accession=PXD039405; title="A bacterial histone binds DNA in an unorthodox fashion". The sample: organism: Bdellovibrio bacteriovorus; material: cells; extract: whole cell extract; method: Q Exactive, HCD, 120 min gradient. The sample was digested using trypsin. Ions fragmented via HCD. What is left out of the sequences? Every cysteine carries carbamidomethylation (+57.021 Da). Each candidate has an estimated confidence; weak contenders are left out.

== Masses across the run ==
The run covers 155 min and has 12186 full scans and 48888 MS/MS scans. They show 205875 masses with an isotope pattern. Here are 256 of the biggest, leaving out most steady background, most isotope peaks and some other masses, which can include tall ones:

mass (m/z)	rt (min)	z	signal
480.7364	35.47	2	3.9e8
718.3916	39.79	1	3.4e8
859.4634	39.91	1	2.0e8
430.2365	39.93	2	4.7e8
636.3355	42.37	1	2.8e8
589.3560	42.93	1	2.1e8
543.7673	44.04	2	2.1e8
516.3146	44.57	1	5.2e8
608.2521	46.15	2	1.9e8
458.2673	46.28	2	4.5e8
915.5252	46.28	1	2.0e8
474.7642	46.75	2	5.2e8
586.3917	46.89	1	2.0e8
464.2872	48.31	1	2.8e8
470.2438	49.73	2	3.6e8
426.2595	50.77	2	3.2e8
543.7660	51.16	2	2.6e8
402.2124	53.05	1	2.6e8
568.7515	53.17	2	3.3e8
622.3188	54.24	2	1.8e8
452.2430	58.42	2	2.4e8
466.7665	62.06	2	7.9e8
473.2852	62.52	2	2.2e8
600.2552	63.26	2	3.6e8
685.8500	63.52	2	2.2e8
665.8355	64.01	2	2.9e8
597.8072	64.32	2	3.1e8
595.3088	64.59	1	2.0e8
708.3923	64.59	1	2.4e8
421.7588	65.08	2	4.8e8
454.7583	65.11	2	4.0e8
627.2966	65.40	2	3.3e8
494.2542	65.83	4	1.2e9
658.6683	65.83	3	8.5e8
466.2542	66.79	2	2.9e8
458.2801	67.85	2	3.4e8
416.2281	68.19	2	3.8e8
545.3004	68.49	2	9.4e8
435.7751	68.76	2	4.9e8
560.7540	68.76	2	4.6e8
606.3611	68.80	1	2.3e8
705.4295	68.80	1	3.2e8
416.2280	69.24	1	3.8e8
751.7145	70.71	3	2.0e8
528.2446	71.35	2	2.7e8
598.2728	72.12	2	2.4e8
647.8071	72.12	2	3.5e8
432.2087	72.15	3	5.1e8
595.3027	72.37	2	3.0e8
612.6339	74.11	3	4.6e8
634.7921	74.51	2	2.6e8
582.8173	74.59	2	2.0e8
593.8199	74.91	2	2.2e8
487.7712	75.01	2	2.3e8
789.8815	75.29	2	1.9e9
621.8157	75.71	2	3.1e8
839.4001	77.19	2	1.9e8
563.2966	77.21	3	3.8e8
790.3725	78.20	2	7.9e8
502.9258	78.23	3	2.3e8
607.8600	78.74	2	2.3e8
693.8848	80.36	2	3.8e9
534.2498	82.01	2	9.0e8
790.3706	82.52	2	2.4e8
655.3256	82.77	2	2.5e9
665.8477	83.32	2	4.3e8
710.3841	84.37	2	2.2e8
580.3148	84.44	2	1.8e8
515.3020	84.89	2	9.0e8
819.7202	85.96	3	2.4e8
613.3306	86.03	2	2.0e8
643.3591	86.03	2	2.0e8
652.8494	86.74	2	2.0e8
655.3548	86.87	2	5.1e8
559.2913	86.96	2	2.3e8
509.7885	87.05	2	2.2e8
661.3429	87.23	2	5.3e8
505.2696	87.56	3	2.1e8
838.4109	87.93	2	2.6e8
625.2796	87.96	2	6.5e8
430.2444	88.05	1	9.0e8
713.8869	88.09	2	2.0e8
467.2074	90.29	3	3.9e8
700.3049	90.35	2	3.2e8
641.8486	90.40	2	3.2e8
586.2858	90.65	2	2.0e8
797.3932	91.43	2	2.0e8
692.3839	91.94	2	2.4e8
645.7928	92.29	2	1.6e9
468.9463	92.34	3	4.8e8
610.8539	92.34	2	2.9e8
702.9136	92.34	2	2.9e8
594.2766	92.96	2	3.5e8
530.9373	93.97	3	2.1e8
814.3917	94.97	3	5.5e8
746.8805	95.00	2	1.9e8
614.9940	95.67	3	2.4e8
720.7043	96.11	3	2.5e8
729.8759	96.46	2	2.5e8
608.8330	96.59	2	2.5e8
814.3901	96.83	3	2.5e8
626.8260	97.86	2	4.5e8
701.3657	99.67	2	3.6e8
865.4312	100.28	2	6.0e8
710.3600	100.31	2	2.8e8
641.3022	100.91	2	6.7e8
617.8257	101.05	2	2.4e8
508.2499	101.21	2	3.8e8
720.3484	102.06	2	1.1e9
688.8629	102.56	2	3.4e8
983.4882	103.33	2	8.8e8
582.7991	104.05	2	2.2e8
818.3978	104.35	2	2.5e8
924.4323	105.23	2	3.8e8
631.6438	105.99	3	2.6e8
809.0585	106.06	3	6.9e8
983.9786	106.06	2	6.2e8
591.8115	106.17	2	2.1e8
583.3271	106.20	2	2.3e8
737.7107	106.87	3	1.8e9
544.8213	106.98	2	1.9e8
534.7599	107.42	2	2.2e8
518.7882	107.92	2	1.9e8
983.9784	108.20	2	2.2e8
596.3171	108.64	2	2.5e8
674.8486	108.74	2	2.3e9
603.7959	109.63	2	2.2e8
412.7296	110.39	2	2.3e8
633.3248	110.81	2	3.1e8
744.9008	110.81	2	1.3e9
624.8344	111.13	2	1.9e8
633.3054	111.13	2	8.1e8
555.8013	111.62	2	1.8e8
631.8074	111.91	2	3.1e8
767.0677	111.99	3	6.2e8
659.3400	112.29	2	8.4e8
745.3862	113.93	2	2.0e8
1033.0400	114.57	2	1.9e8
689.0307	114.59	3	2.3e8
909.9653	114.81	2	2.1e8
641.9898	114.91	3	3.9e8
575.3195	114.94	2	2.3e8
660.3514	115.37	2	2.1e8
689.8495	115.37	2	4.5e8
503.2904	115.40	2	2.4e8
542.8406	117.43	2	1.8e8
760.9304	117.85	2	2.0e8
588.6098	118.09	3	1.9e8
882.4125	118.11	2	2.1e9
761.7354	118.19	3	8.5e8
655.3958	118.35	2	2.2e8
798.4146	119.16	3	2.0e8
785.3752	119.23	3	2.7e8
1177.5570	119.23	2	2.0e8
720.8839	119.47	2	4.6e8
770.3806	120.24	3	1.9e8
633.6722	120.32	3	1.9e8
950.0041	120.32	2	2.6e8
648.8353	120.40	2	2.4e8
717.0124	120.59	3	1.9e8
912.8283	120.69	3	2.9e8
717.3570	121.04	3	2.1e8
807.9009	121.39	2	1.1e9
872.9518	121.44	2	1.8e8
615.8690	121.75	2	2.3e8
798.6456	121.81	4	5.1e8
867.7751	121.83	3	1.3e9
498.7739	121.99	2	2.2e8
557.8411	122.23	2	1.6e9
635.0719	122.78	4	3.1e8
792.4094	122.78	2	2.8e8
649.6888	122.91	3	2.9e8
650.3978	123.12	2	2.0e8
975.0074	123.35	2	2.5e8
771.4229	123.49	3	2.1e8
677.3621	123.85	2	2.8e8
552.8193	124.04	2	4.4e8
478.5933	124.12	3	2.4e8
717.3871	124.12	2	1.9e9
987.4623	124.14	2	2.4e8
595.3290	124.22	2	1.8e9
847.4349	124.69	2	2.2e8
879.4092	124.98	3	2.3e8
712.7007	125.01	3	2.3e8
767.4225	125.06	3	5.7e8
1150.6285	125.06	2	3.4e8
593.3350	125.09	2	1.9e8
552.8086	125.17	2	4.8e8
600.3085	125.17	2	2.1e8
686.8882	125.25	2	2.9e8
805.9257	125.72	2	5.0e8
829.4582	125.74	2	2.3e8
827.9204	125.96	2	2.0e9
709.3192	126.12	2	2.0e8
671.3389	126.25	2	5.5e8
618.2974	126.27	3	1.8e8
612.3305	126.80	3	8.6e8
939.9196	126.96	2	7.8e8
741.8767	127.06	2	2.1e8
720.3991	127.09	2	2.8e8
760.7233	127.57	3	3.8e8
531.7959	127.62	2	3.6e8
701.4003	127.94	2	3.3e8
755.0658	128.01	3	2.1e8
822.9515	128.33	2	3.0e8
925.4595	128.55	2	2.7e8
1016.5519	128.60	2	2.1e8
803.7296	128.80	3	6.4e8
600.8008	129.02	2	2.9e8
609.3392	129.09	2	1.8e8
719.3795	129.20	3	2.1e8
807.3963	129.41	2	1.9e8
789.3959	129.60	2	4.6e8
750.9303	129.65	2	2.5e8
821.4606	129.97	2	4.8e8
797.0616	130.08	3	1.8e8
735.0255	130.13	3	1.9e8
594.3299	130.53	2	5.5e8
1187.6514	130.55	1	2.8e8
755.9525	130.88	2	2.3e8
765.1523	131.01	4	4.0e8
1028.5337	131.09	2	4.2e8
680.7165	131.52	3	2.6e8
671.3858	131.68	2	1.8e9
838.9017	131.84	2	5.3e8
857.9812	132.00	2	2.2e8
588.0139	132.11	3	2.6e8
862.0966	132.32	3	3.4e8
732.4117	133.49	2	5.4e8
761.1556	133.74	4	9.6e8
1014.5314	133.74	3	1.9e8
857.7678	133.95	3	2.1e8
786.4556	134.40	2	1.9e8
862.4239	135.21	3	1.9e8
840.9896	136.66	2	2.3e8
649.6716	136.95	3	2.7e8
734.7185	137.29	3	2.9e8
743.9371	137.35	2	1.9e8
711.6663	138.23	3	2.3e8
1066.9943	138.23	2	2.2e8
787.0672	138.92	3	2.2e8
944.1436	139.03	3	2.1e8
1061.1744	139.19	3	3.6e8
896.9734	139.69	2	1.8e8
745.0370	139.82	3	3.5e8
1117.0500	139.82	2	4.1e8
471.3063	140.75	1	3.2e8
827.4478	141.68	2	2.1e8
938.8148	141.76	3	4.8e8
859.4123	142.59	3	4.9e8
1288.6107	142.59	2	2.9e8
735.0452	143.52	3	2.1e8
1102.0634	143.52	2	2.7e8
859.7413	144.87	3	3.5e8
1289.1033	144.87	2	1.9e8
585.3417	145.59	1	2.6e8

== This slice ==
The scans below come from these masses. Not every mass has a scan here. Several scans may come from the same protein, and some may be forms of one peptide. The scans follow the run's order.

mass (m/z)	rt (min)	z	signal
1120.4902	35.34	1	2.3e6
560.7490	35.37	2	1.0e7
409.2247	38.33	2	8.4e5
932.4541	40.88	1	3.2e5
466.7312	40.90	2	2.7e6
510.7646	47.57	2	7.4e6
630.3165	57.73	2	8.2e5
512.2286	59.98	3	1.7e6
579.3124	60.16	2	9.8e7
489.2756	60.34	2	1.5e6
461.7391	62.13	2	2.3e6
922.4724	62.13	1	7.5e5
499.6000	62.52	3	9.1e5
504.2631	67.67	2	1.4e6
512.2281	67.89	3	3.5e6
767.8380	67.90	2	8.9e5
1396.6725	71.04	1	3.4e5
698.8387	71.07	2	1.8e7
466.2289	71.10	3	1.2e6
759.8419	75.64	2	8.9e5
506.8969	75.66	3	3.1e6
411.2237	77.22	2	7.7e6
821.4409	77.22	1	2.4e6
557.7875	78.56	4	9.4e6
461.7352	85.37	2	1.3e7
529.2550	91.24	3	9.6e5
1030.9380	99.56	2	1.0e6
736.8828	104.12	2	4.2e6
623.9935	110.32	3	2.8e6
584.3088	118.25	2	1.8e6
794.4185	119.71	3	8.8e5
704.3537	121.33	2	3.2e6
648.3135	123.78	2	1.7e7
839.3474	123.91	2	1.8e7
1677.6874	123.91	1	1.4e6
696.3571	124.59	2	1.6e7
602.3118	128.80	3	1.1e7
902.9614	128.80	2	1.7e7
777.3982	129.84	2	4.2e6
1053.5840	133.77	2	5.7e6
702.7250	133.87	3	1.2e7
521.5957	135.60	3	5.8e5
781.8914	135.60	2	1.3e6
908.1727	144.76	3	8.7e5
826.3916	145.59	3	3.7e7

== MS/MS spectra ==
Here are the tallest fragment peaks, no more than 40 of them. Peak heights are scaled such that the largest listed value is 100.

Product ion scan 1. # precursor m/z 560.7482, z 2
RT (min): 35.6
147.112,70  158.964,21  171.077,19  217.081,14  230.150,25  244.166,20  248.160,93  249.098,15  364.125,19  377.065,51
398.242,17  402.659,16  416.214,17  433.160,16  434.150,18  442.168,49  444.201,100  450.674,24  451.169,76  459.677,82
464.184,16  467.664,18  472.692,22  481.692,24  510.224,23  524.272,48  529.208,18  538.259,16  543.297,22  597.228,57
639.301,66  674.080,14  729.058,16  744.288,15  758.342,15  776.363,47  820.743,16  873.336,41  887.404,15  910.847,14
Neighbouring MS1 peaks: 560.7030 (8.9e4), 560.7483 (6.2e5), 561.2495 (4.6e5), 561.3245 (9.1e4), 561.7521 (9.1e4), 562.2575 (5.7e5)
Rank 1: TDQHDFETK [0.99]
From: Translation initiation factor IF-3 (infC, Q6MMK9)
Ions assigned: 147.112 (y1), 217.081 (b2), 230.150 (y2-H2O), 248.160 (y2), 444.201 (y7-NH3^2), 464.184 (b4-H2O), 510.224 (y8^2), 524.272 (y4), 597.228 (b5), 639.301 (y5), 744.288 (b6), 758.342 (y6-H2O), 776.363 (y6), 873.336 (b7)

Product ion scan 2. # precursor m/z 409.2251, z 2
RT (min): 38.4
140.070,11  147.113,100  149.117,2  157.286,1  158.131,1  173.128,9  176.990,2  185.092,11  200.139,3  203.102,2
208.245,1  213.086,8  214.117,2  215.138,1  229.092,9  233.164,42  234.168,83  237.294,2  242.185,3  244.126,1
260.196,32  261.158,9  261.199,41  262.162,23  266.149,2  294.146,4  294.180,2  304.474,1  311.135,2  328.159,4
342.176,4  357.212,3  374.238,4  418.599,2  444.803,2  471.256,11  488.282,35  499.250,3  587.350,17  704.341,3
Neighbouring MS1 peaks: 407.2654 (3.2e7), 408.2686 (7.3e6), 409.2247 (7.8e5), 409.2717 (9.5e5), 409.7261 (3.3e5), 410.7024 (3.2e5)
Rank 1: ETVNNLK [0.99]
From: Uncharacterized protein (Bd1935, Q6MLS1)
Ions assigned: 147.113 (y1), 203.102 (a2), 213.086 (b2-H2O), 214.117 (internal-VN), 229.092 (internal-NN), 242.185 (y2-H2O), 260.196 (y2), 294.180 (y5^2), 328.159 (internal-VNN), 342.176 (internal-NNL), 357.212 (y3-NH3), 374.238 (y3), 471.256 (y4-NH3), 488.282 (y4), 587.350 (y5)

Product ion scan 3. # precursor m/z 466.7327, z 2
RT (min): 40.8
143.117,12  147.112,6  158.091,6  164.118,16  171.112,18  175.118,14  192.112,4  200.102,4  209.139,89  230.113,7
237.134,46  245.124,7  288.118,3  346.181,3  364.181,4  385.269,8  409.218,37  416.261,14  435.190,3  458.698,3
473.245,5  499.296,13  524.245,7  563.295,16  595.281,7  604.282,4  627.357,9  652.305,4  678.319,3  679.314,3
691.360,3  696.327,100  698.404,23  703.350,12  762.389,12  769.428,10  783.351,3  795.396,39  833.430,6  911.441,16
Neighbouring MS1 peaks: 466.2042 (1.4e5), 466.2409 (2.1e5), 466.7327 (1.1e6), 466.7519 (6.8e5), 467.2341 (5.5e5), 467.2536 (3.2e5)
Rank 1: HVTADFSR [0.99]
From: Short-chain dehydrogenase (Bd0327, Q6MQX5)
Ions assigned: 158.091 (y1-NH3), 175.118 (y1), 209.139 (a2), 237.134 (b2), 245.124 (y2-NH3), 288.118 (internal-TAD), 409.218 (b4), 524.245 (b5), 595.281 (y5), 678.319 (y6-H2O), 696.327 (y6), 795.396 (y7)
Likely interfering peptide: VAAQM(+15.99)GLAR, charge 2, m/z 466.75; its peaks: 171.112 (b2), 416.261 (y4), 563.295 (y5), 762.389 (y7), 833.430 (y8)

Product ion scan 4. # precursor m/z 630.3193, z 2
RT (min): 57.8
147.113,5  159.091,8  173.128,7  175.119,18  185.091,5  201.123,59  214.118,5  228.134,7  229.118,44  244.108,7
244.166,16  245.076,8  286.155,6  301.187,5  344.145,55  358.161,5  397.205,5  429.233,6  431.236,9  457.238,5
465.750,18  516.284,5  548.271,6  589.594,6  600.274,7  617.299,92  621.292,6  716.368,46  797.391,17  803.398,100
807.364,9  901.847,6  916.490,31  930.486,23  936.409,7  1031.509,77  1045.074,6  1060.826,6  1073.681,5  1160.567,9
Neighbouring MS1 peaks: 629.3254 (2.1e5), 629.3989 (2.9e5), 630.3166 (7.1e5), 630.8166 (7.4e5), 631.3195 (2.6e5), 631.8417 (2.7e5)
Rank 1: VEDLSVGEQQR [0.90]
From: Sugar ABC transporter, ATP-binding protein (rbsA, Q6MQM1)
Ions assigned: 175.119 (y1), 201.123 (a2), 229.118 (b2), 245.076 (internal-ED), 344.145 (b3), 358.161 (internal-EDL), 431.236 (y3), 600.274 (y5-NH3), 617.299 (y5), 716.368 (y6), 803.398 (y7), 916.490 (y8), 1031.509 (y9)

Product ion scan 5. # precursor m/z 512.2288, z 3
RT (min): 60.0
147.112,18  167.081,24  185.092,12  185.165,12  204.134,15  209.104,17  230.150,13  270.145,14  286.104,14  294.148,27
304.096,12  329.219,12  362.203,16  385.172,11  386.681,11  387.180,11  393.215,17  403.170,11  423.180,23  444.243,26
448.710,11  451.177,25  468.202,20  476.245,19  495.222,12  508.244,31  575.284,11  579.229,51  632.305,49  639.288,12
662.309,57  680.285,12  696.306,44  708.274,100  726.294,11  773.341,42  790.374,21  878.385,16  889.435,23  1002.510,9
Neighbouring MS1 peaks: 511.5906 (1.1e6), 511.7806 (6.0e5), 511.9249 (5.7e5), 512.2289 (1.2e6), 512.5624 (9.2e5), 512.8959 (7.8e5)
Rank 1: EMAHQELGMDVM(+15.99)K [0.99]
From: Translation initiation factor IF-3 (infC, Q6MMK9)
Ions assigned: 147.112 (y1), 230.150 (y2-CH4SO), 294.148 (y2), 304.096 (internal-GMD), 329.219 (y3-CH4SO), 393.215 (y3), 444.243 (y4-CH4SO), 451.177 (b4-H2O), 468.202 (internal-MAHQ), 508.244 (y4), 575.284 (y5-CH4SO), 579.229 (b5-H2O), 632.305 (y6-CH4SO), 639.288 (y5), 696.306 (y6), 708.274 (b6-H2O), 726.294 (b6), 878.385 (b8-H2O)
Likely interfering peptide: GADSTVLVQGENGTGK, charge 3, m/z 511.59; its peaks: 204.134 (y2), 362.203 (y4), 476.245 (y5), 662.309 (y7), 790.374 (y8), 889.435 (y9)

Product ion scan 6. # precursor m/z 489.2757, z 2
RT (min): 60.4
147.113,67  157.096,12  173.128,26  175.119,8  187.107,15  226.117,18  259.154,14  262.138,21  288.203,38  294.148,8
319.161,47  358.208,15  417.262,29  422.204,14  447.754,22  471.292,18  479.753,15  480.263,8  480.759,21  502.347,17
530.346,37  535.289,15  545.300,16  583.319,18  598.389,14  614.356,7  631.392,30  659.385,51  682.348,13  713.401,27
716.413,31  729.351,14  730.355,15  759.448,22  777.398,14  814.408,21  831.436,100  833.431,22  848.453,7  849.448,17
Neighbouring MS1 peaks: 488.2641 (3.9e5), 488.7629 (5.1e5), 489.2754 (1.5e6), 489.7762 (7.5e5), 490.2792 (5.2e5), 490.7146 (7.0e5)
Rank 1: RFLLEGDK [0.99]
From: Translation initiation factor IF-3 (infC, Q6MMK9)
Ions assigned: 147.113 (y1), 262.138 (y2), 319.161 (y3), 417.262 (b3), 480.263 (precursor-H2O^2), 480.759 (precursor-NH3^2), 502.347 (a4), 530.346 (b4), 631.392 (a5), 659.385 (b5), 716.413 (b6), 814.408 (b7-NH3), 831.436 (b7)

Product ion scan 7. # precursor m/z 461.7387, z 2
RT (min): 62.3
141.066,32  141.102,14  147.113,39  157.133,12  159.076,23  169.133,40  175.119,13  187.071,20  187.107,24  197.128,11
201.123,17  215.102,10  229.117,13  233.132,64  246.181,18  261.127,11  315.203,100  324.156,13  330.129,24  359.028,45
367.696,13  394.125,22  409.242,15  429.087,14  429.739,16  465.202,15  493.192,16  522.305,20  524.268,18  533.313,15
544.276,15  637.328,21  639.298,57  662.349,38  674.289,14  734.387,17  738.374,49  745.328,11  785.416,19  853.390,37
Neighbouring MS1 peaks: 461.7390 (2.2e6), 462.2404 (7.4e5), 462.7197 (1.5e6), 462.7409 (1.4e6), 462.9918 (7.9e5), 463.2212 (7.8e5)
Rank 1: M(+15.99)IEAFPAK [0.99]
From: Pmm protein (pmm, Q6MRQ8)
Ions assigned: 147.113 (y1), 197.128 (b2-CH4SO), 201.123 (y2-NH3), 233.132 (a2), 261.127 (b2), 315.203 (y3), 429.739 (precursor-CH4SO^2), 533.313 (y5), 544.276 (b5-CH4SO), 662.349 (y6)
Likely interfering peptide: ADVDDYVK, charge 2, m/z 462.72; its peaks: 187.071 (b2), 246.181 (y2), 409.242 (y3), 524.268 (y4), 639.298 (y5), 853.390 (y7)

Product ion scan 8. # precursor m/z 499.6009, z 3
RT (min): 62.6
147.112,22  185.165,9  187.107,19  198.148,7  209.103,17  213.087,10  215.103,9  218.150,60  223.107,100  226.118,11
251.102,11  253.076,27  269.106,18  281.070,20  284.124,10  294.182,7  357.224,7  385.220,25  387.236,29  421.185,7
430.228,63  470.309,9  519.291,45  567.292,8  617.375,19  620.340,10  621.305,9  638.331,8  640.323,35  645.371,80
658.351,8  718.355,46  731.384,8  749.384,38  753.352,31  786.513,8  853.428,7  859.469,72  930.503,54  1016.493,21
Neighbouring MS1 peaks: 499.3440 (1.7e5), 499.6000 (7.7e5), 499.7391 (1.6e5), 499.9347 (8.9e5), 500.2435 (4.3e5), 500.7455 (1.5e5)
Rank 1: RVELFVDAHPDAK [0.99]
From: Uncharacterized protein (Bd1935, Q6MLS1)
Ions assigned: 147.112 (y1), 187.107 (internal-VD-CO), 209.103 (internal-AH), 213.087 (internal-PD), 215.103 (internal-VD), 218.150 (y2), 284.124 (internal-PDA), 357.224 (a3), 385.220 (b3), 421.185 (internal-DAHP), 430.228 (y4), 567.292 (y5), 617.375 (a5), 621.305 (y11^2), 638.331 (y6), 640.323 (b11^2), 645.371 (b5), 753.352 (y7), 859.469 (b7), 930.503 (b8)

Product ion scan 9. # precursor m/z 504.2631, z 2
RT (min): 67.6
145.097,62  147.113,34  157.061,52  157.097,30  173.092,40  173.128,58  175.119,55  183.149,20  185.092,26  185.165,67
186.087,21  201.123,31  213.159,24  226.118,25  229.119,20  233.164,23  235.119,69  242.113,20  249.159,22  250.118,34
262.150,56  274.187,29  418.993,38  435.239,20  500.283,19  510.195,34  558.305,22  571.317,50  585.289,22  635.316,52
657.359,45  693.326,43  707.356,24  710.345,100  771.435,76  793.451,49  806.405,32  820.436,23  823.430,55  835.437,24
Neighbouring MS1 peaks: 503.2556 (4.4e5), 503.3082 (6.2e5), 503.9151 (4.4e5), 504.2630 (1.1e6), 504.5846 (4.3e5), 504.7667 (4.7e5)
Rank 1: SPLGSYEVR [0.65]; alternatively TASLAELM(+15.99)R [0.15]
The evidence is split between these peptides.
From: NAD(P)-binding domain-containing protein (Bd3629, Q6MHC1), if the peptide is right
Ions assigned, taking the likeliest candidate: 157.097 (a2), 175.119 (y1), 185.092 (b2), 274.187 (y2), 635.316 (y5-H2O), 693.326 (y6-NH3), 710.345 (y6), 806.405 (y7-NH3), 823.430 (y7)

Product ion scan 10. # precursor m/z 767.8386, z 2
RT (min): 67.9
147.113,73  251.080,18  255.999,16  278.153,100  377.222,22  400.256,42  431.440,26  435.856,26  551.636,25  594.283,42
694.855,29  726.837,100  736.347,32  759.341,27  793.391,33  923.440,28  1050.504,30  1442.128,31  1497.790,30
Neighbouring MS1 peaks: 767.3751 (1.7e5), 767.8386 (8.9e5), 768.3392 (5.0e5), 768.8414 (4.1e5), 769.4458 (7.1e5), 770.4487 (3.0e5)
Rank 1: EM(+15.99)AHQELGMDVMK [0.99]
From: Translation initiation factor IF-3 (infC, Q6MMK9)
Ions assigned: 147.113 (y1), 278.153 (y2), 377.222 (y3), 594.283 (y10^2), 793.391 (y7), 1050.504 (y9)

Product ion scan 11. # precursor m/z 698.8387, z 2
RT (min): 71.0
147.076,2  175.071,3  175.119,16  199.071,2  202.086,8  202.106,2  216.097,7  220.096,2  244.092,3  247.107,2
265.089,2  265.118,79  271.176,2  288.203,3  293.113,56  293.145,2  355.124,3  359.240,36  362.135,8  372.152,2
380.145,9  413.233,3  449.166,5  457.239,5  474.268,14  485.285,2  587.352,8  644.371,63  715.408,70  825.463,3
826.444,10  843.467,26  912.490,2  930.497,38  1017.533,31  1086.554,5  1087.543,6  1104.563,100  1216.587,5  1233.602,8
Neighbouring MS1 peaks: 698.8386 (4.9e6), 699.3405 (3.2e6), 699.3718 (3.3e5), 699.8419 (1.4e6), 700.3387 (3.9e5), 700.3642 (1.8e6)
Rank 1: YESSSQAGLDAIR [0.99]
From: Pmm protein (pmm, Q6MRQ8)
Ions assigned: 147.076 (internal-SS-CO), 175.071 (internal-SS), 175.119 (y1), 216.097 (internal-SQ), 265.118 (a2), 271.176 (y2-NH3), 288.203 (y2), 293.113 (b2), 359.240 (y3), 362.135 (b3-H2O), 380.145 (b3), 413.233 (y8-H2O^2), 449.166 (b4-H2O), 457.239 (y4-NH3), 474.268 (y4), 587.352 (y5), 644.371 (y6), 715.408 (y7), 825.463 (y8-H2O), 826.444 (y8-NH3), 843.467 (y8), 912.490 (y9-H2O), 930.497 (y9), 1017.533 (y10), 1086.554 (y11-H2O), 1087.543 (y11-NH3), 1104.563 (y11), 1216.587 (y12-NH3), 1233.602 (y12)

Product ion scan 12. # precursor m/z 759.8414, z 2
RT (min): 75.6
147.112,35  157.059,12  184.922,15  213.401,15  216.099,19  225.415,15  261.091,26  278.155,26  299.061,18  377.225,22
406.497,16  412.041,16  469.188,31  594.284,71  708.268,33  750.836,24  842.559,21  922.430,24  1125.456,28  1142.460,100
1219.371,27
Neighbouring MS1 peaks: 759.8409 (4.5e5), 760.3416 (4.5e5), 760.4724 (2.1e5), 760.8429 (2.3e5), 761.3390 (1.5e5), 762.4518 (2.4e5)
Compared with scan 10, the neutral mass is about 15.99 Da lighter. Shared peaks include that scan's y1, y2, y3 and y10^2.
Rank 1: EMAHQELGMDVMK [0.99]
From: Translation initiation factor IF-3 (infC, Q6MMK9)
Ions assigned: 147.112 (y1), 261.091 (b2), 278.155 (y2), 377.225 (y3), 469.188 (b4), 594.284 (y10^2), 708.268 (b6-H2O), 750.836 (precursor-H2O^2), 922.430 (y8), 1125.456 (b10-NH3), 1142.460 (b10)

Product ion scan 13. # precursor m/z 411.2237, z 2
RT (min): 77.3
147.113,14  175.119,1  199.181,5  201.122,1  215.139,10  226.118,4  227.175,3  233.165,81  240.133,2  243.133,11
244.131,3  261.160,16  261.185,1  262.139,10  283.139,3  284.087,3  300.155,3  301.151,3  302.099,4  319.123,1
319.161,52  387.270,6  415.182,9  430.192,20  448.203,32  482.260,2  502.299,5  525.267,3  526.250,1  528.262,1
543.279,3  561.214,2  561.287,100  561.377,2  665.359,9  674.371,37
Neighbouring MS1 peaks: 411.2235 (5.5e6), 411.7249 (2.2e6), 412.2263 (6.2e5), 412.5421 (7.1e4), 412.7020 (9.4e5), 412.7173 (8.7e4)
Compared with scan 6, the neutral mass is about 156.10 Da lighter. The peaks in common include scan 6's y1, y2 and y3. Shifted by that mass: scan 6's b3 to 261.160 (b2 here).
Rank 1: FLLEGDK [0.99]
From: Translation initiation factor IF-3 (infC, Q6MMK9)
Ions assigned: 147.113 (y1), 199.181 (internal-LL-CO), 215.139 (internal-LE-CO), 227.175 (internal-LL), 233.165 (a2), 243.133 (internal-LE), 244.131 (y2-H2O), 261.160 (b2), 262.139 (y2), 284.087 (internal-EGD-H2O), 300.155 (internal-LEG), 301.151 (y3-H2O), 302.099 (internal-EGD), 319.161 (y3), 415.182 (internal-LEGD), 430.192 (y4-H2O), 448.203 (y4), 543.279 (y5-H2O), 561.287 (y5), 674.371 (y6)

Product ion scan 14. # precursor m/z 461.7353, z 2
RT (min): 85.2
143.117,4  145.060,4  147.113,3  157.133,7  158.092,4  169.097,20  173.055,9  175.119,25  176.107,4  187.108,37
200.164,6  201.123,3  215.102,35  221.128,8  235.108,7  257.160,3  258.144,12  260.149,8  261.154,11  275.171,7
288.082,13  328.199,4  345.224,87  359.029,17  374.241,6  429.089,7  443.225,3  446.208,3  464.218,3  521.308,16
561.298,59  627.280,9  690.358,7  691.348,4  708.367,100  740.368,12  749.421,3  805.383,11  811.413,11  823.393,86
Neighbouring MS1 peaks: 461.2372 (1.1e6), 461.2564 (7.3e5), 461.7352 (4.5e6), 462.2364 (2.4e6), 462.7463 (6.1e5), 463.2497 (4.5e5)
Rank 1: VDFTDGIR [0.99]
From: Pmm protein (pmm, Q6MRQ8)
Ions assigned: 145.060 (internal-DG-CO), 158.092 (y1-NH3), 173.055 (internal-DG), 175.119 (y1), 187.108 (a2), 215.102 (b2), 328.199 (y3-NH3), 345.224 (y3), 443.225 (y4-NH3), 561.298 (y5), 690.358 (y6-H2O), 708.367 (y6), 805.383 (y7-H2O), 823.393 (y7)

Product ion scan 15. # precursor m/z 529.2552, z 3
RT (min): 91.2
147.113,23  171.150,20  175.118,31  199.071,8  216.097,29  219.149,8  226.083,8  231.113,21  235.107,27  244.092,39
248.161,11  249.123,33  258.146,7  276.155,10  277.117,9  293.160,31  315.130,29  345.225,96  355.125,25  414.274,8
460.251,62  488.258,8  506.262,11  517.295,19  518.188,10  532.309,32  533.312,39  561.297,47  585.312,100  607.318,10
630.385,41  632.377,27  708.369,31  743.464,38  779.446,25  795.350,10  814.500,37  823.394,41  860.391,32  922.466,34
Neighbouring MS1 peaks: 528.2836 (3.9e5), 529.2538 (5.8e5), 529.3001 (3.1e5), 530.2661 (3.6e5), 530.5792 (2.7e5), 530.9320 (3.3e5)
Relative to scan 14, the neutral mass is about 663.29 Da heavier. Recurring here: that scan's y1, y3, y5, y6 and y7.
Rank 1: EGADYKVDFTDGIR [0.99]
From: Pmm protein (pmm, Q6MRQ8)
Ions assigned: 175.118 (y1), 244.092 (internal-GAD), 345.225 (y3), 355.125 (b4-H2O), 460.251 (y4), 506.262 (internal-DYKV), 518.188 (b5-H2O), 561.297 (y5), 607.318 (y10^2), 708.369 (y6), 823.394 (y7), 860.391 (b8-H2O), 922.466 (y8)

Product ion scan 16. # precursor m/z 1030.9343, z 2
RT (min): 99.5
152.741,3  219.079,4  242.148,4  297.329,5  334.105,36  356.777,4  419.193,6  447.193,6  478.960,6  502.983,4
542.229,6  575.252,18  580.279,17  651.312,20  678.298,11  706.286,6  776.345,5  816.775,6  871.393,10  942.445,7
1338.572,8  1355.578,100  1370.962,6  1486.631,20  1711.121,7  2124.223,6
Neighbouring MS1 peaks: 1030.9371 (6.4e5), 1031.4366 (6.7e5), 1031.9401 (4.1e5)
Rank 1: no confident match

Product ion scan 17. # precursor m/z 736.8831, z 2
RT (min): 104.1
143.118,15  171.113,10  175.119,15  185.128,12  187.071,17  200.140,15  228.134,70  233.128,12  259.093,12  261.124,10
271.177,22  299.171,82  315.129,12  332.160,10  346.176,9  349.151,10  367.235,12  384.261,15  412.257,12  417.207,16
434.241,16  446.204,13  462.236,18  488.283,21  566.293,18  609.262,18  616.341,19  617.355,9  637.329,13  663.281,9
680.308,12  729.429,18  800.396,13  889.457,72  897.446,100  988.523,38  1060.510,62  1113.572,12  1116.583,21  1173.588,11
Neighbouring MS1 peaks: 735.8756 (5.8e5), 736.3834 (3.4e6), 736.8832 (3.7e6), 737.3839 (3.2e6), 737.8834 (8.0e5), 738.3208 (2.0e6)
Rank 1: GLGEQVCLQALER [0.99]
From: Short-chain dehydrogenase (Bd0327, Q6MQX5)
Ions assigned: 143.118 (a2), 171.113 (b2), 175.119 (y1), 200.140 (a3), 228.134 (b3), 315.129 (internal-GEQ), 488.283 (y4), 566.293 (b6-H2O), 616.341 (y5), 729.429 (y6), 889.457 (y7), 988.523 (y8), 1116.583 (y9)

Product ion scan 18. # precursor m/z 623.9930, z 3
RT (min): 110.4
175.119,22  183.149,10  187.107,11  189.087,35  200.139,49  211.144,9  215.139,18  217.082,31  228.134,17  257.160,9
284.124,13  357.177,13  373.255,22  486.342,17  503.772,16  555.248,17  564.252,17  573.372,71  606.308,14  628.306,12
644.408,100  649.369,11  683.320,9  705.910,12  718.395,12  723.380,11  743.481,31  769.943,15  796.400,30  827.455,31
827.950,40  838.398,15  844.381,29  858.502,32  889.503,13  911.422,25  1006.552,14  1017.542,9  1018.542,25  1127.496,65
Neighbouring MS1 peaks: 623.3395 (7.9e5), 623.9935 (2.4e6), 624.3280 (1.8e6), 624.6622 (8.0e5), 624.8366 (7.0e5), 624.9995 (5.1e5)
Rank 1: SEDQLRDPADVASLVVR [0.99]
From: Short-chain dehydrogenase (Bd0327, Q6MQX5)
Ions assigned: 175.119 (y1), 189.087 (a2), 217.082 (b2), 257.160 (y2-NH3), 284.124 (internal-DPA), 357.177 (internal-DQL), 373.255 (y3), 486.342 (y4), 555.248 (b5-H2O), 564.252 (b10^2), 573.372 (y5), 644.408 (y6), 649.369 (y12^2), 705.910 (y13^2), 743.481 (y7), 769.943 (y14^2), 827.455 (y15^2), 827.950 (y15^2+i), 844.381 (b7), 858.502 (y8), 1127.496 (b10)

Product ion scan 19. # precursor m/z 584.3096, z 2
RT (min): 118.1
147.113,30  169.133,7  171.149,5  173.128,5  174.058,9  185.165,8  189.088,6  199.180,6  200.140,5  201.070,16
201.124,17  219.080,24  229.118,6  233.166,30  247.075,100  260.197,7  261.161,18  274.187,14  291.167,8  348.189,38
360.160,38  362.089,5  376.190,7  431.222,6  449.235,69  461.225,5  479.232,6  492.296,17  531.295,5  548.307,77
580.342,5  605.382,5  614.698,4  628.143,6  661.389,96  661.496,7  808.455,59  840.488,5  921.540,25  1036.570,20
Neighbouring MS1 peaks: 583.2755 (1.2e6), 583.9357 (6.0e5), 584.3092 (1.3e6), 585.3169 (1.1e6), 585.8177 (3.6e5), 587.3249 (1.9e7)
Rank 1: MDLFIVTGGSK [0.99]
From: Short-chain dehydrogenase (Bd0327, Q6MQX5)
Ions assigned: 147.113 (y1), 173.128 (internal-VT-CO), 201.124 (internal-VT), 219.080 (a2), 229.118 (internal-DL), 233.166 (internal-LF-CO), 247.075 (b2), 261.161 (internal-LF), 291.167 (y3), 348.189 (y4), 360.160 (b3), 376.190 (internal-DLF), 431.222 (y5-H2O), 449.235 (y5), 548.307 (y6), 661.389 (y7), 808.455 (y8), 921.540 (y9), 1036.570 (y10)

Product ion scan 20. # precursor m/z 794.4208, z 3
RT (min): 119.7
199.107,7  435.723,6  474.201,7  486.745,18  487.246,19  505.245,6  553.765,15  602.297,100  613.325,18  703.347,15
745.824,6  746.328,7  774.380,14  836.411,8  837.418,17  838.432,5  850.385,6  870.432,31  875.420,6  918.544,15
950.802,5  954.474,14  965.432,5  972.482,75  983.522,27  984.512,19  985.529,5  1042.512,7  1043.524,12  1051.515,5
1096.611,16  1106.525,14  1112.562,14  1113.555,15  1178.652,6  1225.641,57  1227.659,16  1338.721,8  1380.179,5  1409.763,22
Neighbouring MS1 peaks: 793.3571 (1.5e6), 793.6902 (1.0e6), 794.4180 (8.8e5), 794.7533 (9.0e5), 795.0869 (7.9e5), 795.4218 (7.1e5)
Rank 1: IAEDRGLDLLEIAPTATPPTCK [0.99]
From: Translation initiation factor IF-3 (infC, Q6MMK9)
Ions assigned: 199.107 (internal-PT), 435.723 (b8^2), 486.745 (y9^2), 487.246 (y9^2+i), 505.245 (y4), 602.297 (y5), 613.325 (b11^2), 703.347 (y6), 774.380 (y7), 870.432 (b8), 875.420 (y8), 954.474 (y9-H2O), 972.482 (y9), 983.522 (b9), 1043.524 (y10), 1096.611 (b10), 1225.641 (b11), 1338.721 (b12), 1409.763 (b13)

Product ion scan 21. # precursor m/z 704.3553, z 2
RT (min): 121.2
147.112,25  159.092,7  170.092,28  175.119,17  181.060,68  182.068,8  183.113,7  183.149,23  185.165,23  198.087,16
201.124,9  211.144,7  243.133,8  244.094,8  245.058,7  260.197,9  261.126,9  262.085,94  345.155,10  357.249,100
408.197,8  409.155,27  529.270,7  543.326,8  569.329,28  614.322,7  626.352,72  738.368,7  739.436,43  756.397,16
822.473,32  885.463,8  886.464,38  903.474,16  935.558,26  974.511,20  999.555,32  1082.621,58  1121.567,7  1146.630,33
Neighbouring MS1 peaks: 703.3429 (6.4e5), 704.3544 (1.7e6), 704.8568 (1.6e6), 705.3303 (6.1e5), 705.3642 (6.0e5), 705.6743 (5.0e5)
Rank 1: NM(+15.99)FLM(+15.99)LGPDPLK [0.99]
From: Translation initiation factor IF-3 (infC, Q6MMK9)
Ions assigned: 147.112 (y1), 183.149 (internal-PL-CO), 198.087 (b2-CH4SO), 211.144 (internal-PL), 245.058 (b2-NH3), 260.197 (y2), 261.126 (internal-LM(+15.99)), 262.085 (b2), 345.155 (b3-CH4SO), 357.249 (y3), 408.197 (internal-M(+15.99)FL), 409.155 (b3), 569.329 (y5), 626.352 (y6), 739.436 (y7), 822.473 (y8-CH4SO), 886.464 (y8), 935.558 (y9-CH4SO), 999.555 (y9), 1082.621 (y10-CH4SO), 1146.630 (y10)

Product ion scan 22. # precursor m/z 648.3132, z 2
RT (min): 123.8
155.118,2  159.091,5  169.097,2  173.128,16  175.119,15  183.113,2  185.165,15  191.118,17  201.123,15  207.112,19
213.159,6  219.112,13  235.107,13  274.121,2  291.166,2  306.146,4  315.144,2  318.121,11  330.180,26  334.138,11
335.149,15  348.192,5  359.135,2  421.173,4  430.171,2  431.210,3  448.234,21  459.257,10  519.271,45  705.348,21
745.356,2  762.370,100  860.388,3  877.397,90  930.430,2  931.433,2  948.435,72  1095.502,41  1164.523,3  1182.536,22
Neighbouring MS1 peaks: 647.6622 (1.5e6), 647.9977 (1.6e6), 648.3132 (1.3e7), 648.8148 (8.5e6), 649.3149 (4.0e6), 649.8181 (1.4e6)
Rank 1: LSFADGWALCR [0.99]
From: Pmm protein (pmm, Q6MRQ8)
Ions assigned: 159.091 (imm. W), 173.128 (a2), 175.119 (y1), 183.113 (b2-H2O), 191.118 (internal-FA-CO), 201.123 (b2), 207.112 (internal-SF-CO), 219.112 (internal-FA), 235.107 (internal-SF), 274.121 (internal-LC), 306.146 (internal-SFA), 315.144 (internal-GWA), 318.121 (y2-NH3), 330.180 (b3-H2O), 334.138 (internal-FAD), 335.149 (y2), 348.192 (b3), 359.135 (internal-DGW), 421.173 (internal-SFAD), 430.171 (internal-ADGW), 431.210 (y3-NH3), 448.234 (y3), 519.271 (y4), 705.348 (y5), 762.370 (y6), 877.397 (y7), 930.430 (y8-H2O), 931.433 (y8-H2O+i), 948.435 (y8), 1095.502 (y9), 1164.523 (y10-H2O), 1182.536 (y10)

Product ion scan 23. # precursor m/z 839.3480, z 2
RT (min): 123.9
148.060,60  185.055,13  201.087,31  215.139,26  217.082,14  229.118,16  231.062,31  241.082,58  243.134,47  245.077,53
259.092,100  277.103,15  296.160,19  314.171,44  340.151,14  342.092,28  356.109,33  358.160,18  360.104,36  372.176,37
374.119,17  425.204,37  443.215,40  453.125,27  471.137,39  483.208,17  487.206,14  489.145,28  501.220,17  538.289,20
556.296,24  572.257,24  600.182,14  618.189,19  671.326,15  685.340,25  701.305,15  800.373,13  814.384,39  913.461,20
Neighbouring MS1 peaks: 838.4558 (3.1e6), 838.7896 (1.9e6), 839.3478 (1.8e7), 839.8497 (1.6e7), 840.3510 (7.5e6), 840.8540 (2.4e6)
Rank 1: ELAELEEVEEDDEE [0.99]
From: Translation initiation factor IF-3 (infC, Q6MMK9)
Ions assigned: 148.060 (y1), 201.087 (internal-AE), 215.139 (a2), 217.082 (internal-ED-CO), 229.118 (internal-EV), 231.062 (internal-DD), 243.134 (b2), 245.077 (internal-ED), 259.092 (y2-H2O), 277.103 (y2), 296.160 (b3-H2O), 314.171 (b3), 340.151 (internal-EEV-H2O), 342.092 (internal-EDD-H2O), 358.160 (internal-EEV), 360.104 (internal-EDD), 372.176 (internal-ELE), 374.119 (y3-H2O), 425.204 (b4-H2O), 443.215 (b4), 487.206 (internal-EEVE), 489.145 (y4-H2O), 501.220 (internal-ELEE), 538.289 (b5-H2O), 556.296 (b5), 618.189 (y5-H2O), 685.340 (b6), 814.384 (b7)

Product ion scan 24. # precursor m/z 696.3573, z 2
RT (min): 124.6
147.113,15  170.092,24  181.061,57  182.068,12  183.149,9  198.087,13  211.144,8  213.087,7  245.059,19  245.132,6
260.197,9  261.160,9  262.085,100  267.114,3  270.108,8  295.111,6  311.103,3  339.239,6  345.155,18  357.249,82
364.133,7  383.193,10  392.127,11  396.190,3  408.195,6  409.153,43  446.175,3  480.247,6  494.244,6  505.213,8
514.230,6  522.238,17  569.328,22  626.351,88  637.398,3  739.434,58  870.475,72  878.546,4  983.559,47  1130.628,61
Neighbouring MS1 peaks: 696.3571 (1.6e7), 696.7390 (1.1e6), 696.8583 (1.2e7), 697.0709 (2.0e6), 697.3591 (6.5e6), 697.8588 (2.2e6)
Compared with scan 21, the neutral mass is about 16.00 Da lighter. Recurring here: scan 21's b2, b3, y1, y2, y3, y5, y6 and y7. Shifted by that mass: scan 21's y8 to 870.475, y9 to 983.559, y10 to 1130.628.
Rank 1: NM(+15.99)FLMLGPDPLK [0.99]
From: Translation initiation factor IF-3 (infC, Q6MMK9)
Ions assigned: 147.113 (y1), 183.149 (internal-PL-CO), 198.087 (b2-CH4SO), 211.144 (internal-PL), 213.087 (internal-PD), 245.059 (b2-NH3), 245.132 (internal-LM), 260.197 (y2), 261.160 (internal-FL), 262.085 (b2), 267.114 (internal-M(+15.99)F-CO), 270.108 (internal-GPD), 295.111 (internal-M(+15.99)F), 339.239 (y3-H2O), 345.155 (b3-CH4SO), 357.249 (y3), 383.193 (internal-LGPD), 392.127 (b3-NH3), 408.195 (internal-M(+15.99)FL), 409.153 (b3), 494.244 (a4), 505.213 (b4-NH3), 522.238 (b4), 569.328 (y5), 626.351 (y6), 739.434 (y7), 870.475 (y8), 983.559 (y9), 1130.628 (y10)

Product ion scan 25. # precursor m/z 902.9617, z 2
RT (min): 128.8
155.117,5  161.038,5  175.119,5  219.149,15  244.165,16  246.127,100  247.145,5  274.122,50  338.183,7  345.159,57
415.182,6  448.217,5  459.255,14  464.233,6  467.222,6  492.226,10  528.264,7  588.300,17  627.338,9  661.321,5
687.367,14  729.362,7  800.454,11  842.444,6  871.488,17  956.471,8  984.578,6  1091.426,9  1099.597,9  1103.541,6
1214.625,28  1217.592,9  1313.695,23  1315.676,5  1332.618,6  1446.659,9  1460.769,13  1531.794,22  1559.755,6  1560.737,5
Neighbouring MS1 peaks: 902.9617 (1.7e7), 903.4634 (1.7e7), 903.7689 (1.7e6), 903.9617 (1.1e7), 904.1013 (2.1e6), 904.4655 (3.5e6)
Rank 1: CIAFVDDLALVESQPK [0.99]
From: Translation initiation factor IF-3 (infC, Q6MMK9)
Ions assigned: 244.165 (y2), 246.127 (a2), 274.122 (b2), 345.159 (b3), 415.182 (internal-DDLA), 459.255 (y4), 464.233 (a4), 492.226 (b4), 588.300 (y5), 687.367 (y6), 800.454 (y7), 871.488 (y8), 984.578 (y9), 1099.597 (y10), 1214.625 (y11), 1313.695 (y12), 1460.769 (y13), 1531.794 (y14)
Likely interfering peptide: FVLNDNFNLYVEYR, charge 2, m/z 903.44; its peaks: 175.119 (y1), 247.145 (b2), 338.183 (y2), 467.222 (y3), 842.444 (y6), 1217.592 (y9), 1332.618 (y10), 1446.659 (y11), 1559.755 (y12)

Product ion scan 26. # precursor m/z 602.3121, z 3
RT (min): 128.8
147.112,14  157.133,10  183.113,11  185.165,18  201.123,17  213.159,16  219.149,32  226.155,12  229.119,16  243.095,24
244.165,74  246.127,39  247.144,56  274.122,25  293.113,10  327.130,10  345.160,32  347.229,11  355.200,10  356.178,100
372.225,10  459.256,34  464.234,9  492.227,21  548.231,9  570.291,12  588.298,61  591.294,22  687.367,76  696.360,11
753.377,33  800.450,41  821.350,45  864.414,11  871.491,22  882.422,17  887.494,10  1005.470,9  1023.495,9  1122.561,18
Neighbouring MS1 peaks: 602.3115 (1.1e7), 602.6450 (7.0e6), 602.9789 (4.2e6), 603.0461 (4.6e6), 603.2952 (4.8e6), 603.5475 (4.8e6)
The same neutral mass as scan 25, at another charge and at about the same time. Recurring here: scan 25's b3, b4, y2, y4, y5, y6, y7 and y8.
Rank 1: CIAFVDDLALVESQPK [0.99]
From: Translation initiation factor IF-3 (infC, Q6MMK9)
Ions assigned: 147.112 (y1), 185.165 (internal-LV-CO), 201.123 (internal-DL-CO), 213.159 (internal-LV), 219.149 (internal-FV-CO), 226.155 (y2-H2O), 229.119 (internal-DL), 244.165 (y2), 246.127 (a2), 247.144 (internal-FV), 274.122 (b2), 345.160 (b3), 355.200 (y3-NH3), 372.225 (y3), 459.256 (y4), 464.234 (a4), 492.227 (b4), 570.291 (y5-H2O), 588.298 (y5), 591.294 (b5), 687.367 (y6), 800.450 (y7), 821.350 (b7), 871.491 (y8), 1005.470 (b9)

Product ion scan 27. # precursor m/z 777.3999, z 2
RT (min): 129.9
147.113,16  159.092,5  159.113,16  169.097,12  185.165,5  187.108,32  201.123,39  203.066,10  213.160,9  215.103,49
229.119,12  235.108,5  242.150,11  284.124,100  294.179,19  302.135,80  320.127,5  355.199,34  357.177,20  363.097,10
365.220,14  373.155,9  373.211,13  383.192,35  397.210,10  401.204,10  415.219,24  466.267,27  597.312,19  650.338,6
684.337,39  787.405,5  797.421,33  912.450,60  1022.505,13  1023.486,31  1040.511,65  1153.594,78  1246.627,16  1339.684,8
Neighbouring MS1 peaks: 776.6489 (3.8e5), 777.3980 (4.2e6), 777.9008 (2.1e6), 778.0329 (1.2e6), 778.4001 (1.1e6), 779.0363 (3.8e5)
Rank 1: VDSVLQDISMTAFK [0.99]
From: Short-chain dehydrogenase (Bd0327, Q6MQX5)
Ions assigned: 147.113 (y1), 185.165 (internal-VL-CO), 187.108 (a2), 201.123 (internal-IS), 203.066 (internal-DS), 213.160 (internal-VL), 215.103 (b2), 229.119 (internal-DI), 242.150 (internal-LQ), 284.124 (b3-H2O), 294.179 (y2), 302.135 (b3), 320.127 (internal-SMT), 357.177 (internal-LQD), 365.220 (y3), 373.211 (a4), 383.192 (b4-H2O), 401.204 (b4), 415.219 (internal-DSVL), 466.267 (y4), 597.312 (y5), 684.337 (y6), 797.421 (y7), 912.450 (y8), 1022.505 (y9-H2O), 1023.486 (y9-NH3), 1040.511 (y9), 1153.594 (y10), 1339.684 (y12)

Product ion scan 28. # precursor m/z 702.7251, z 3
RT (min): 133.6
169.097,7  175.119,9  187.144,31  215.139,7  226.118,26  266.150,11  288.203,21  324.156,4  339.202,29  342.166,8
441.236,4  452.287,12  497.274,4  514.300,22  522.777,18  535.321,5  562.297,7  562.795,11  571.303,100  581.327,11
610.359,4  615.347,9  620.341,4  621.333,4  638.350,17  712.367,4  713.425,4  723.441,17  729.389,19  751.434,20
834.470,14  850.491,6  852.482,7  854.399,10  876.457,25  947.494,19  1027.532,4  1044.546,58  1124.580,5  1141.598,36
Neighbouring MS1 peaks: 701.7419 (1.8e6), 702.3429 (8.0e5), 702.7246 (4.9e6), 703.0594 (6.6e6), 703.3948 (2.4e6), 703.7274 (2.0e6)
Rank 1: TIPQLLEGLPPAFNTPEIR [0.99]
From: Pmm protein (pmm, Q6MRQ8)
Ions assigned: 169.097 (internal-PA), 175.119 (y1), 187.144 (a2), 215.139 (b2), 226.118 (internal-PQ), 266.150 (internal-PPA), 288.203 (y2), 339.202 (internal-IPQ), 441.236 (internal-TPEI), 452.287 (internal-IPQL), 497.274 (y4-NH3), 514.300 (y4), 522.777 (y9^2), 535.321 (b5-H2O), 562.297 (y10-H2O^2), 562.795 (y10-NH3^2), 571.303 (y10^2), 581.327 (internal-PQLLE), 615.347 (y5), 638.350 (internal-PQLLEG), 712.367 (y6-NH3), 729.389 (y6), 834.470 (b8-H2O), 852.482 (b8), 876.457 (y7), 947.494 (y8), 1044.546 (y9), 1124.580 (y10-NH3), 1141.598 (y10)

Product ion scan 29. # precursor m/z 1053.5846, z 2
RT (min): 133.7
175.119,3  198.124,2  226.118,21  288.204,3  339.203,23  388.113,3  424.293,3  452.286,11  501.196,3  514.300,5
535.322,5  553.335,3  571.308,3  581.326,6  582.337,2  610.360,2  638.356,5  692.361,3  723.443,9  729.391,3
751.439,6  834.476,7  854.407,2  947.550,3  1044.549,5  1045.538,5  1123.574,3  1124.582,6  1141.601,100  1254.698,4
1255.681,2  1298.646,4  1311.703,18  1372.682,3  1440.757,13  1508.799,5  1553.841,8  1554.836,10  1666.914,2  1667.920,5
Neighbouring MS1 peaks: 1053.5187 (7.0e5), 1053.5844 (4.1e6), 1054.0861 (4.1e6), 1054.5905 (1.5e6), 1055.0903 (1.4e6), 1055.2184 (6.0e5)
Same neutral mass as scan 28, in a different charge state and at about the same time. Shared peaks include scan 28's y1, y2, y4, y6, y9, y10 and y10^2.
Rank 1: TIPQLLEGLPPAFNTPEIR [0.99]
From: Pmm protein (pmm, Q6MRQ8)
Ions assigned: 175.119 (y1), 198.124 (internal-PQ-CO), 226.118 (internal-PQ), 288.204 (y2), 339.203 (internal-IPQ), 452.286 (internal-IPQL), 514.300 (y4), 535.322 (b5-H2O), 553.335 (b5), 571.308 (y10^2), 581.326 (internal-PQLLE), 638.356 (internal-PQLLEG), 729.391 (y6), 834.476 (b8-H2O), 947.550 (b9-H2O), 1044.549 (y9), 1123.574 (y10-H2O), 1124.582 (y10-NH3), 1141.601 (y10), 1254.698 (y11), 1311.703 (y12), 1440.757 (y13), 1553.841 (y14), 1554.836 (y14+i), 1666.914 (y15)

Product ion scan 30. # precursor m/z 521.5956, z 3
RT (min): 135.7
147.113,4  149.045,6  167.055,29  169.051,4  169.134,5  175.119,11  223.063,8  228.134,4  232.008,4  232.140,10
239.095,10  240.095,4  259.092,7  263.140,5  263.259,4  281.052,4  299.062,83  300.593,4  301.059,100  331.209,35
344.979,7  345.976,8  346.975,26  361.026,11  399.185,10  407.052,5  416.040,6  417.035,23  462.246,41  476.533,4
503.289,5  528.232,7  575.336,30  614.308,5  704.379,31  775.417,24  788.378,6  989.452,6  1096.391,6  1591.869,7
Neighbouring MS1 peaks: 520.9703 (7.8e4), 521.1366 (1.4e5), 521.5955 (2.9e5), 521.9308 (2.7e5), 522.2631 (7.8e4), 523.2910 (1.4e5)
Rank 1: ETSVEELAELMVGR [0.99]
From: Sugar ABC transporter, ATP-binding protein (rbsA, Q6MQM1)
Ions assigned: 175.119 (y1), 232.140 (y2), 331.209 (y3), 399.185 (b4-H2O), 462.246 (y4), 528.232 (b5-H2O), 575.336 (y5), 704.379 (y6), 775.417 (y7), 788.378 (b7)

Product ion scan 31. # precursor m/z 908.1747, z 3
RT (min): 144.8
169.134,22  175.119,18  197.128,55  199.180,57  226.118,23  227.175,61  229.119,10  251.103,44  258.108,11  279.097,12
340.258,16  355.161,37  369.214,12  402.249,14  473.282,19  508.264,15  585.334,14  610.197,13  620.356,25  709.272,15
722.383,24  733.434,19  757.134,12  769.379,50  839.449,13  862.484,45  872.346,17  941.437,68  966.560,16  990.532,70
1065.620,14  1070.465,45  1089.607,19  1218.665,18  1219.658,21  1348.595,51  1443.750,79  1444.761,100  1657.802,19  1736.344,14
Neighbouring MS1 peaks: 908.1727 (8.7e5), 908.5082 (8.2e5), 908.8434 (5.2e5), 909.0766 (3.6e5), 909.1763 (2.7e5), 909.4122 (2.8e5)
Rank 1: ILILDEPTAVLTPQEVQELFANLR [0.99]
From: Sugar ABC transporter, ATP-binding protein (rbsA, Q6MQM1)
Ions assigned: 175.119 (y1), 199.180 (a2), 226.118 (internal-PQ), 227.175 (b2), 229.119 (internal-LD), 258.108 (internal-QE), 340.258 (b3), 355.161 (internal-PQE), 369.214 (internal-PTAV), 402.249 (y3), 473.282 (y4), 620.356 (y5), 722.383 (y12^2), 733.434 (y6), 862.484 (y7), 966.560 (b9), 990.532 (y8), 1065.620 (b10), 1089.607 (y9), 1218.665 (y10), 1219.658 (y10+i), 1443.750 (y12), 1444.761 (y12+i)

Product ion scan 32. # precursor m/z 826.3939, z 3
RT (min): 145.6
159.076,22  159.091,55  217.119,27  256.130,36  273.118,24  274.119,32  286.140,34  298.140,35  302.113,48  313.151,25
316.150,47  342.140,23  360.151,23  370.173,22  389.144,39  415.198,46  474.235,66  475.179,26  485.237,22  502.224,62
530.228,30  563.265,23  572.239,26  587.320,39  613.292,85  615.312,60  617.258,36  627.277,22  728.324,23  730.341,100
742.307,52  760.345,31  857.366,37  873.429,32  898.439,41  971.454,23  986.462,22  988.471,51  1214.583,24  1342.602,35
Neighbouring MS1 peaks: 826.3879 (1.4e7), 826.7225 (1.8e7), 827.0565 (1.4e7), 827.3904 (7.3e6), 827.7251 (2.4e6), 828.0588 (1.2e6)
Rank 1: unidentified

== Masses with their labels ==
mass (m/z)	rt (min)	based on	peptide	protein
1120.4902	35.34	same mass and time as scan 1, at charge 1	TDQHDFETK	infC
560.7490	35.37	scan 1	TDQHDFETK	infC
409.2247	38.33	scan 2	ETVNNLK	Uncharacterized protein (Q6MLS1)
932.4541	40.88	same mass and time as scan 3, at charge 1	HVTADFSR	Short-chain dehydrogenase (Q6MQX5)
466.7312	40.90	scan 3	HVTADFSR	Short-chain dehydrogenase (Q6MQX5)
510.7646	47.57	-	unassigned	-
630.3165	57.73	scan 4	VEDLSVGEQQR	rbsA
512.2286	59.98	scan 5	EMAHQELGMDVM(+15.99)K	infC
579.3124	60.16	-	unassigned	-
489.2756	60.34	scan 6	RFLLEGDK	infC
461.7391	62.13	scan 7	M(+15.99)IEAFPAK	pmm
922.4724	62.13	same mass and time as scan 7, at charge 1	M(+15.99)IEAFPAK	pmm
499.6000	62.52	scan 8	RVELFVDAHPDAK	Uncharacterized protein (Q6MLS1)
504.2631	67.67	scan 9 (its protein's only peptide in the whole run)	SPLGSYEVR (uncertain)	NAD(P)-binding domain-containing protein (Q6MHC1), if the peptide is right (rests on one peptide)
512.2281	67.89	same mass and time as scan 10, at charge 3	EM(+15.99)AHQELGMDVMK	infC
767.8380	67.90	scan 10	EM(+15.99)AHQELGMDVMK	infC
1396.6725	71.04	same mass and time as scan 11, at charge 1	YESSSQAGLDAIR	pmm
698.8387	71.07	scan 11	YESSSQAGLDAIR	pmm
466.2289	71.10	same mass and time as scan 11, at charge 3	YESSSQAGLDAIR	pmm
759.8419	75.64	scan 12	EMAHQELGMDVMK	infC
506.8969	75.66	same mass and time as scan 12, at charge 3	EMAHQELGMDVMK	infC
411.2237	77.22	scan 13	FLLEGDK	infC
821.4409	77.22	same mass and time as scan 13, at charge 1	FLLEGDK	infC
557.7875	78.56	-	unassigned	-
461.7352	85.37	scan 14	VDFTDGIR	pmm
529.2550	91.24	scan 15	EGADYKVDFTDGIR	pmm
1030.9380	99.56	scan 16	unassigned	-
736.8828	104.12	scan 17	GLGEQVCLQALER	Short-chain dehydrogenase (Q6MQX5)
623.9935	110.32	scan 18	SEDQLRDPADVASLVVR	Short-chain dehydrogenase (Q6MQX5)
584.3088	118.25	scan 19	MDLFIVTGGSK	Short-chain dehydrogenase (Q6MQX5)
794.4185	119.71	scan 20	IAEDRGLDLLEIAPTATPPTCK	infC
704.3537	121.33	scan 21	NM(+15.99)FLM(+15.99)LGPDPLK	infC
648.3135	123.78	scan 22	LSFADGWALCR	pmm
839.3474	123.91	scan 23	ELAELEEVEEDDEE	infC
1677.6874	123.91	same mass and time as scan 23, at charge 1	ELAELEEVEEDDEE	infC
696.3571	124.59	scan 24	NM(+15.99)FLMLGPDPLK	infC
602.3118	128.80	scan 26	CIAFVDDLALVESQPK	infC
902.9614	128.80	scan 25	CIAFVDDLALVESQPK	infC
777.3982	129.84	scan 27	VDSVLQDISMTAFK	Short-chain dehydrogenase (Q6MQX5)
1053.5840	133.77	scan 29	TIPQLLEGLPPAFNTPEIR	pmm
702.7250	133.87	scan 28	TIPQLLEGLPPAFNTPEIR	pmm
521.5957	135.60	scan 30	ETSVEELAELMVGR	rbsA
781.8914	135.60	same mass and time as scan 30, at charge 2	ETSVEELAELMVGR	rbsA
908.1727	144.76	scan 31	ILILDEPTAVLTPQEVQELFANLR	rbsA
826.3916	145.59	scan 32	unassigned	-

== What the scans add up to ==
- Scans 1, 5, 6, 10, 12, 13, 20, 21, 23, 24, 25 and 26: 8 peptides of Translation initiation factor IF-3 (infC, Q6MMK9). These scans cover residues 13-34, 70-78, 84-91, 102-114, 116-131, 136-147 and 165-178 of its 178 residues.
- Scans 2 and 8: 2 peptides of Uncharacterized protein (Bd1935, Q6MLS1). These scans cover residues 107-119 and 137-143 of its 165 residues.
- Scans 3, 17, 18, 19 and 27: 5 peptides of Short-chain dehydrogenase (Bd0327, Q6MQX5). These scans cover residues 1-24, 45-52, 60-73 and 210-226 of its 251 residues.
- Scans 4, 30 and 31: 3 peptides of Sugar ABC transporter, ATP-binding protein (rbsA, Q6MQM1). These scans cover residues 142-152, 165-188 and 230-243 of its 494 residues.
- Scans 7, 11, 14, 15, 22, 28 and 29: 6 peptides of Pmm protein (pmm, Q6MRQ8). These scans cover residues 355-373, 388-420 and 432-444 of its 455 residues.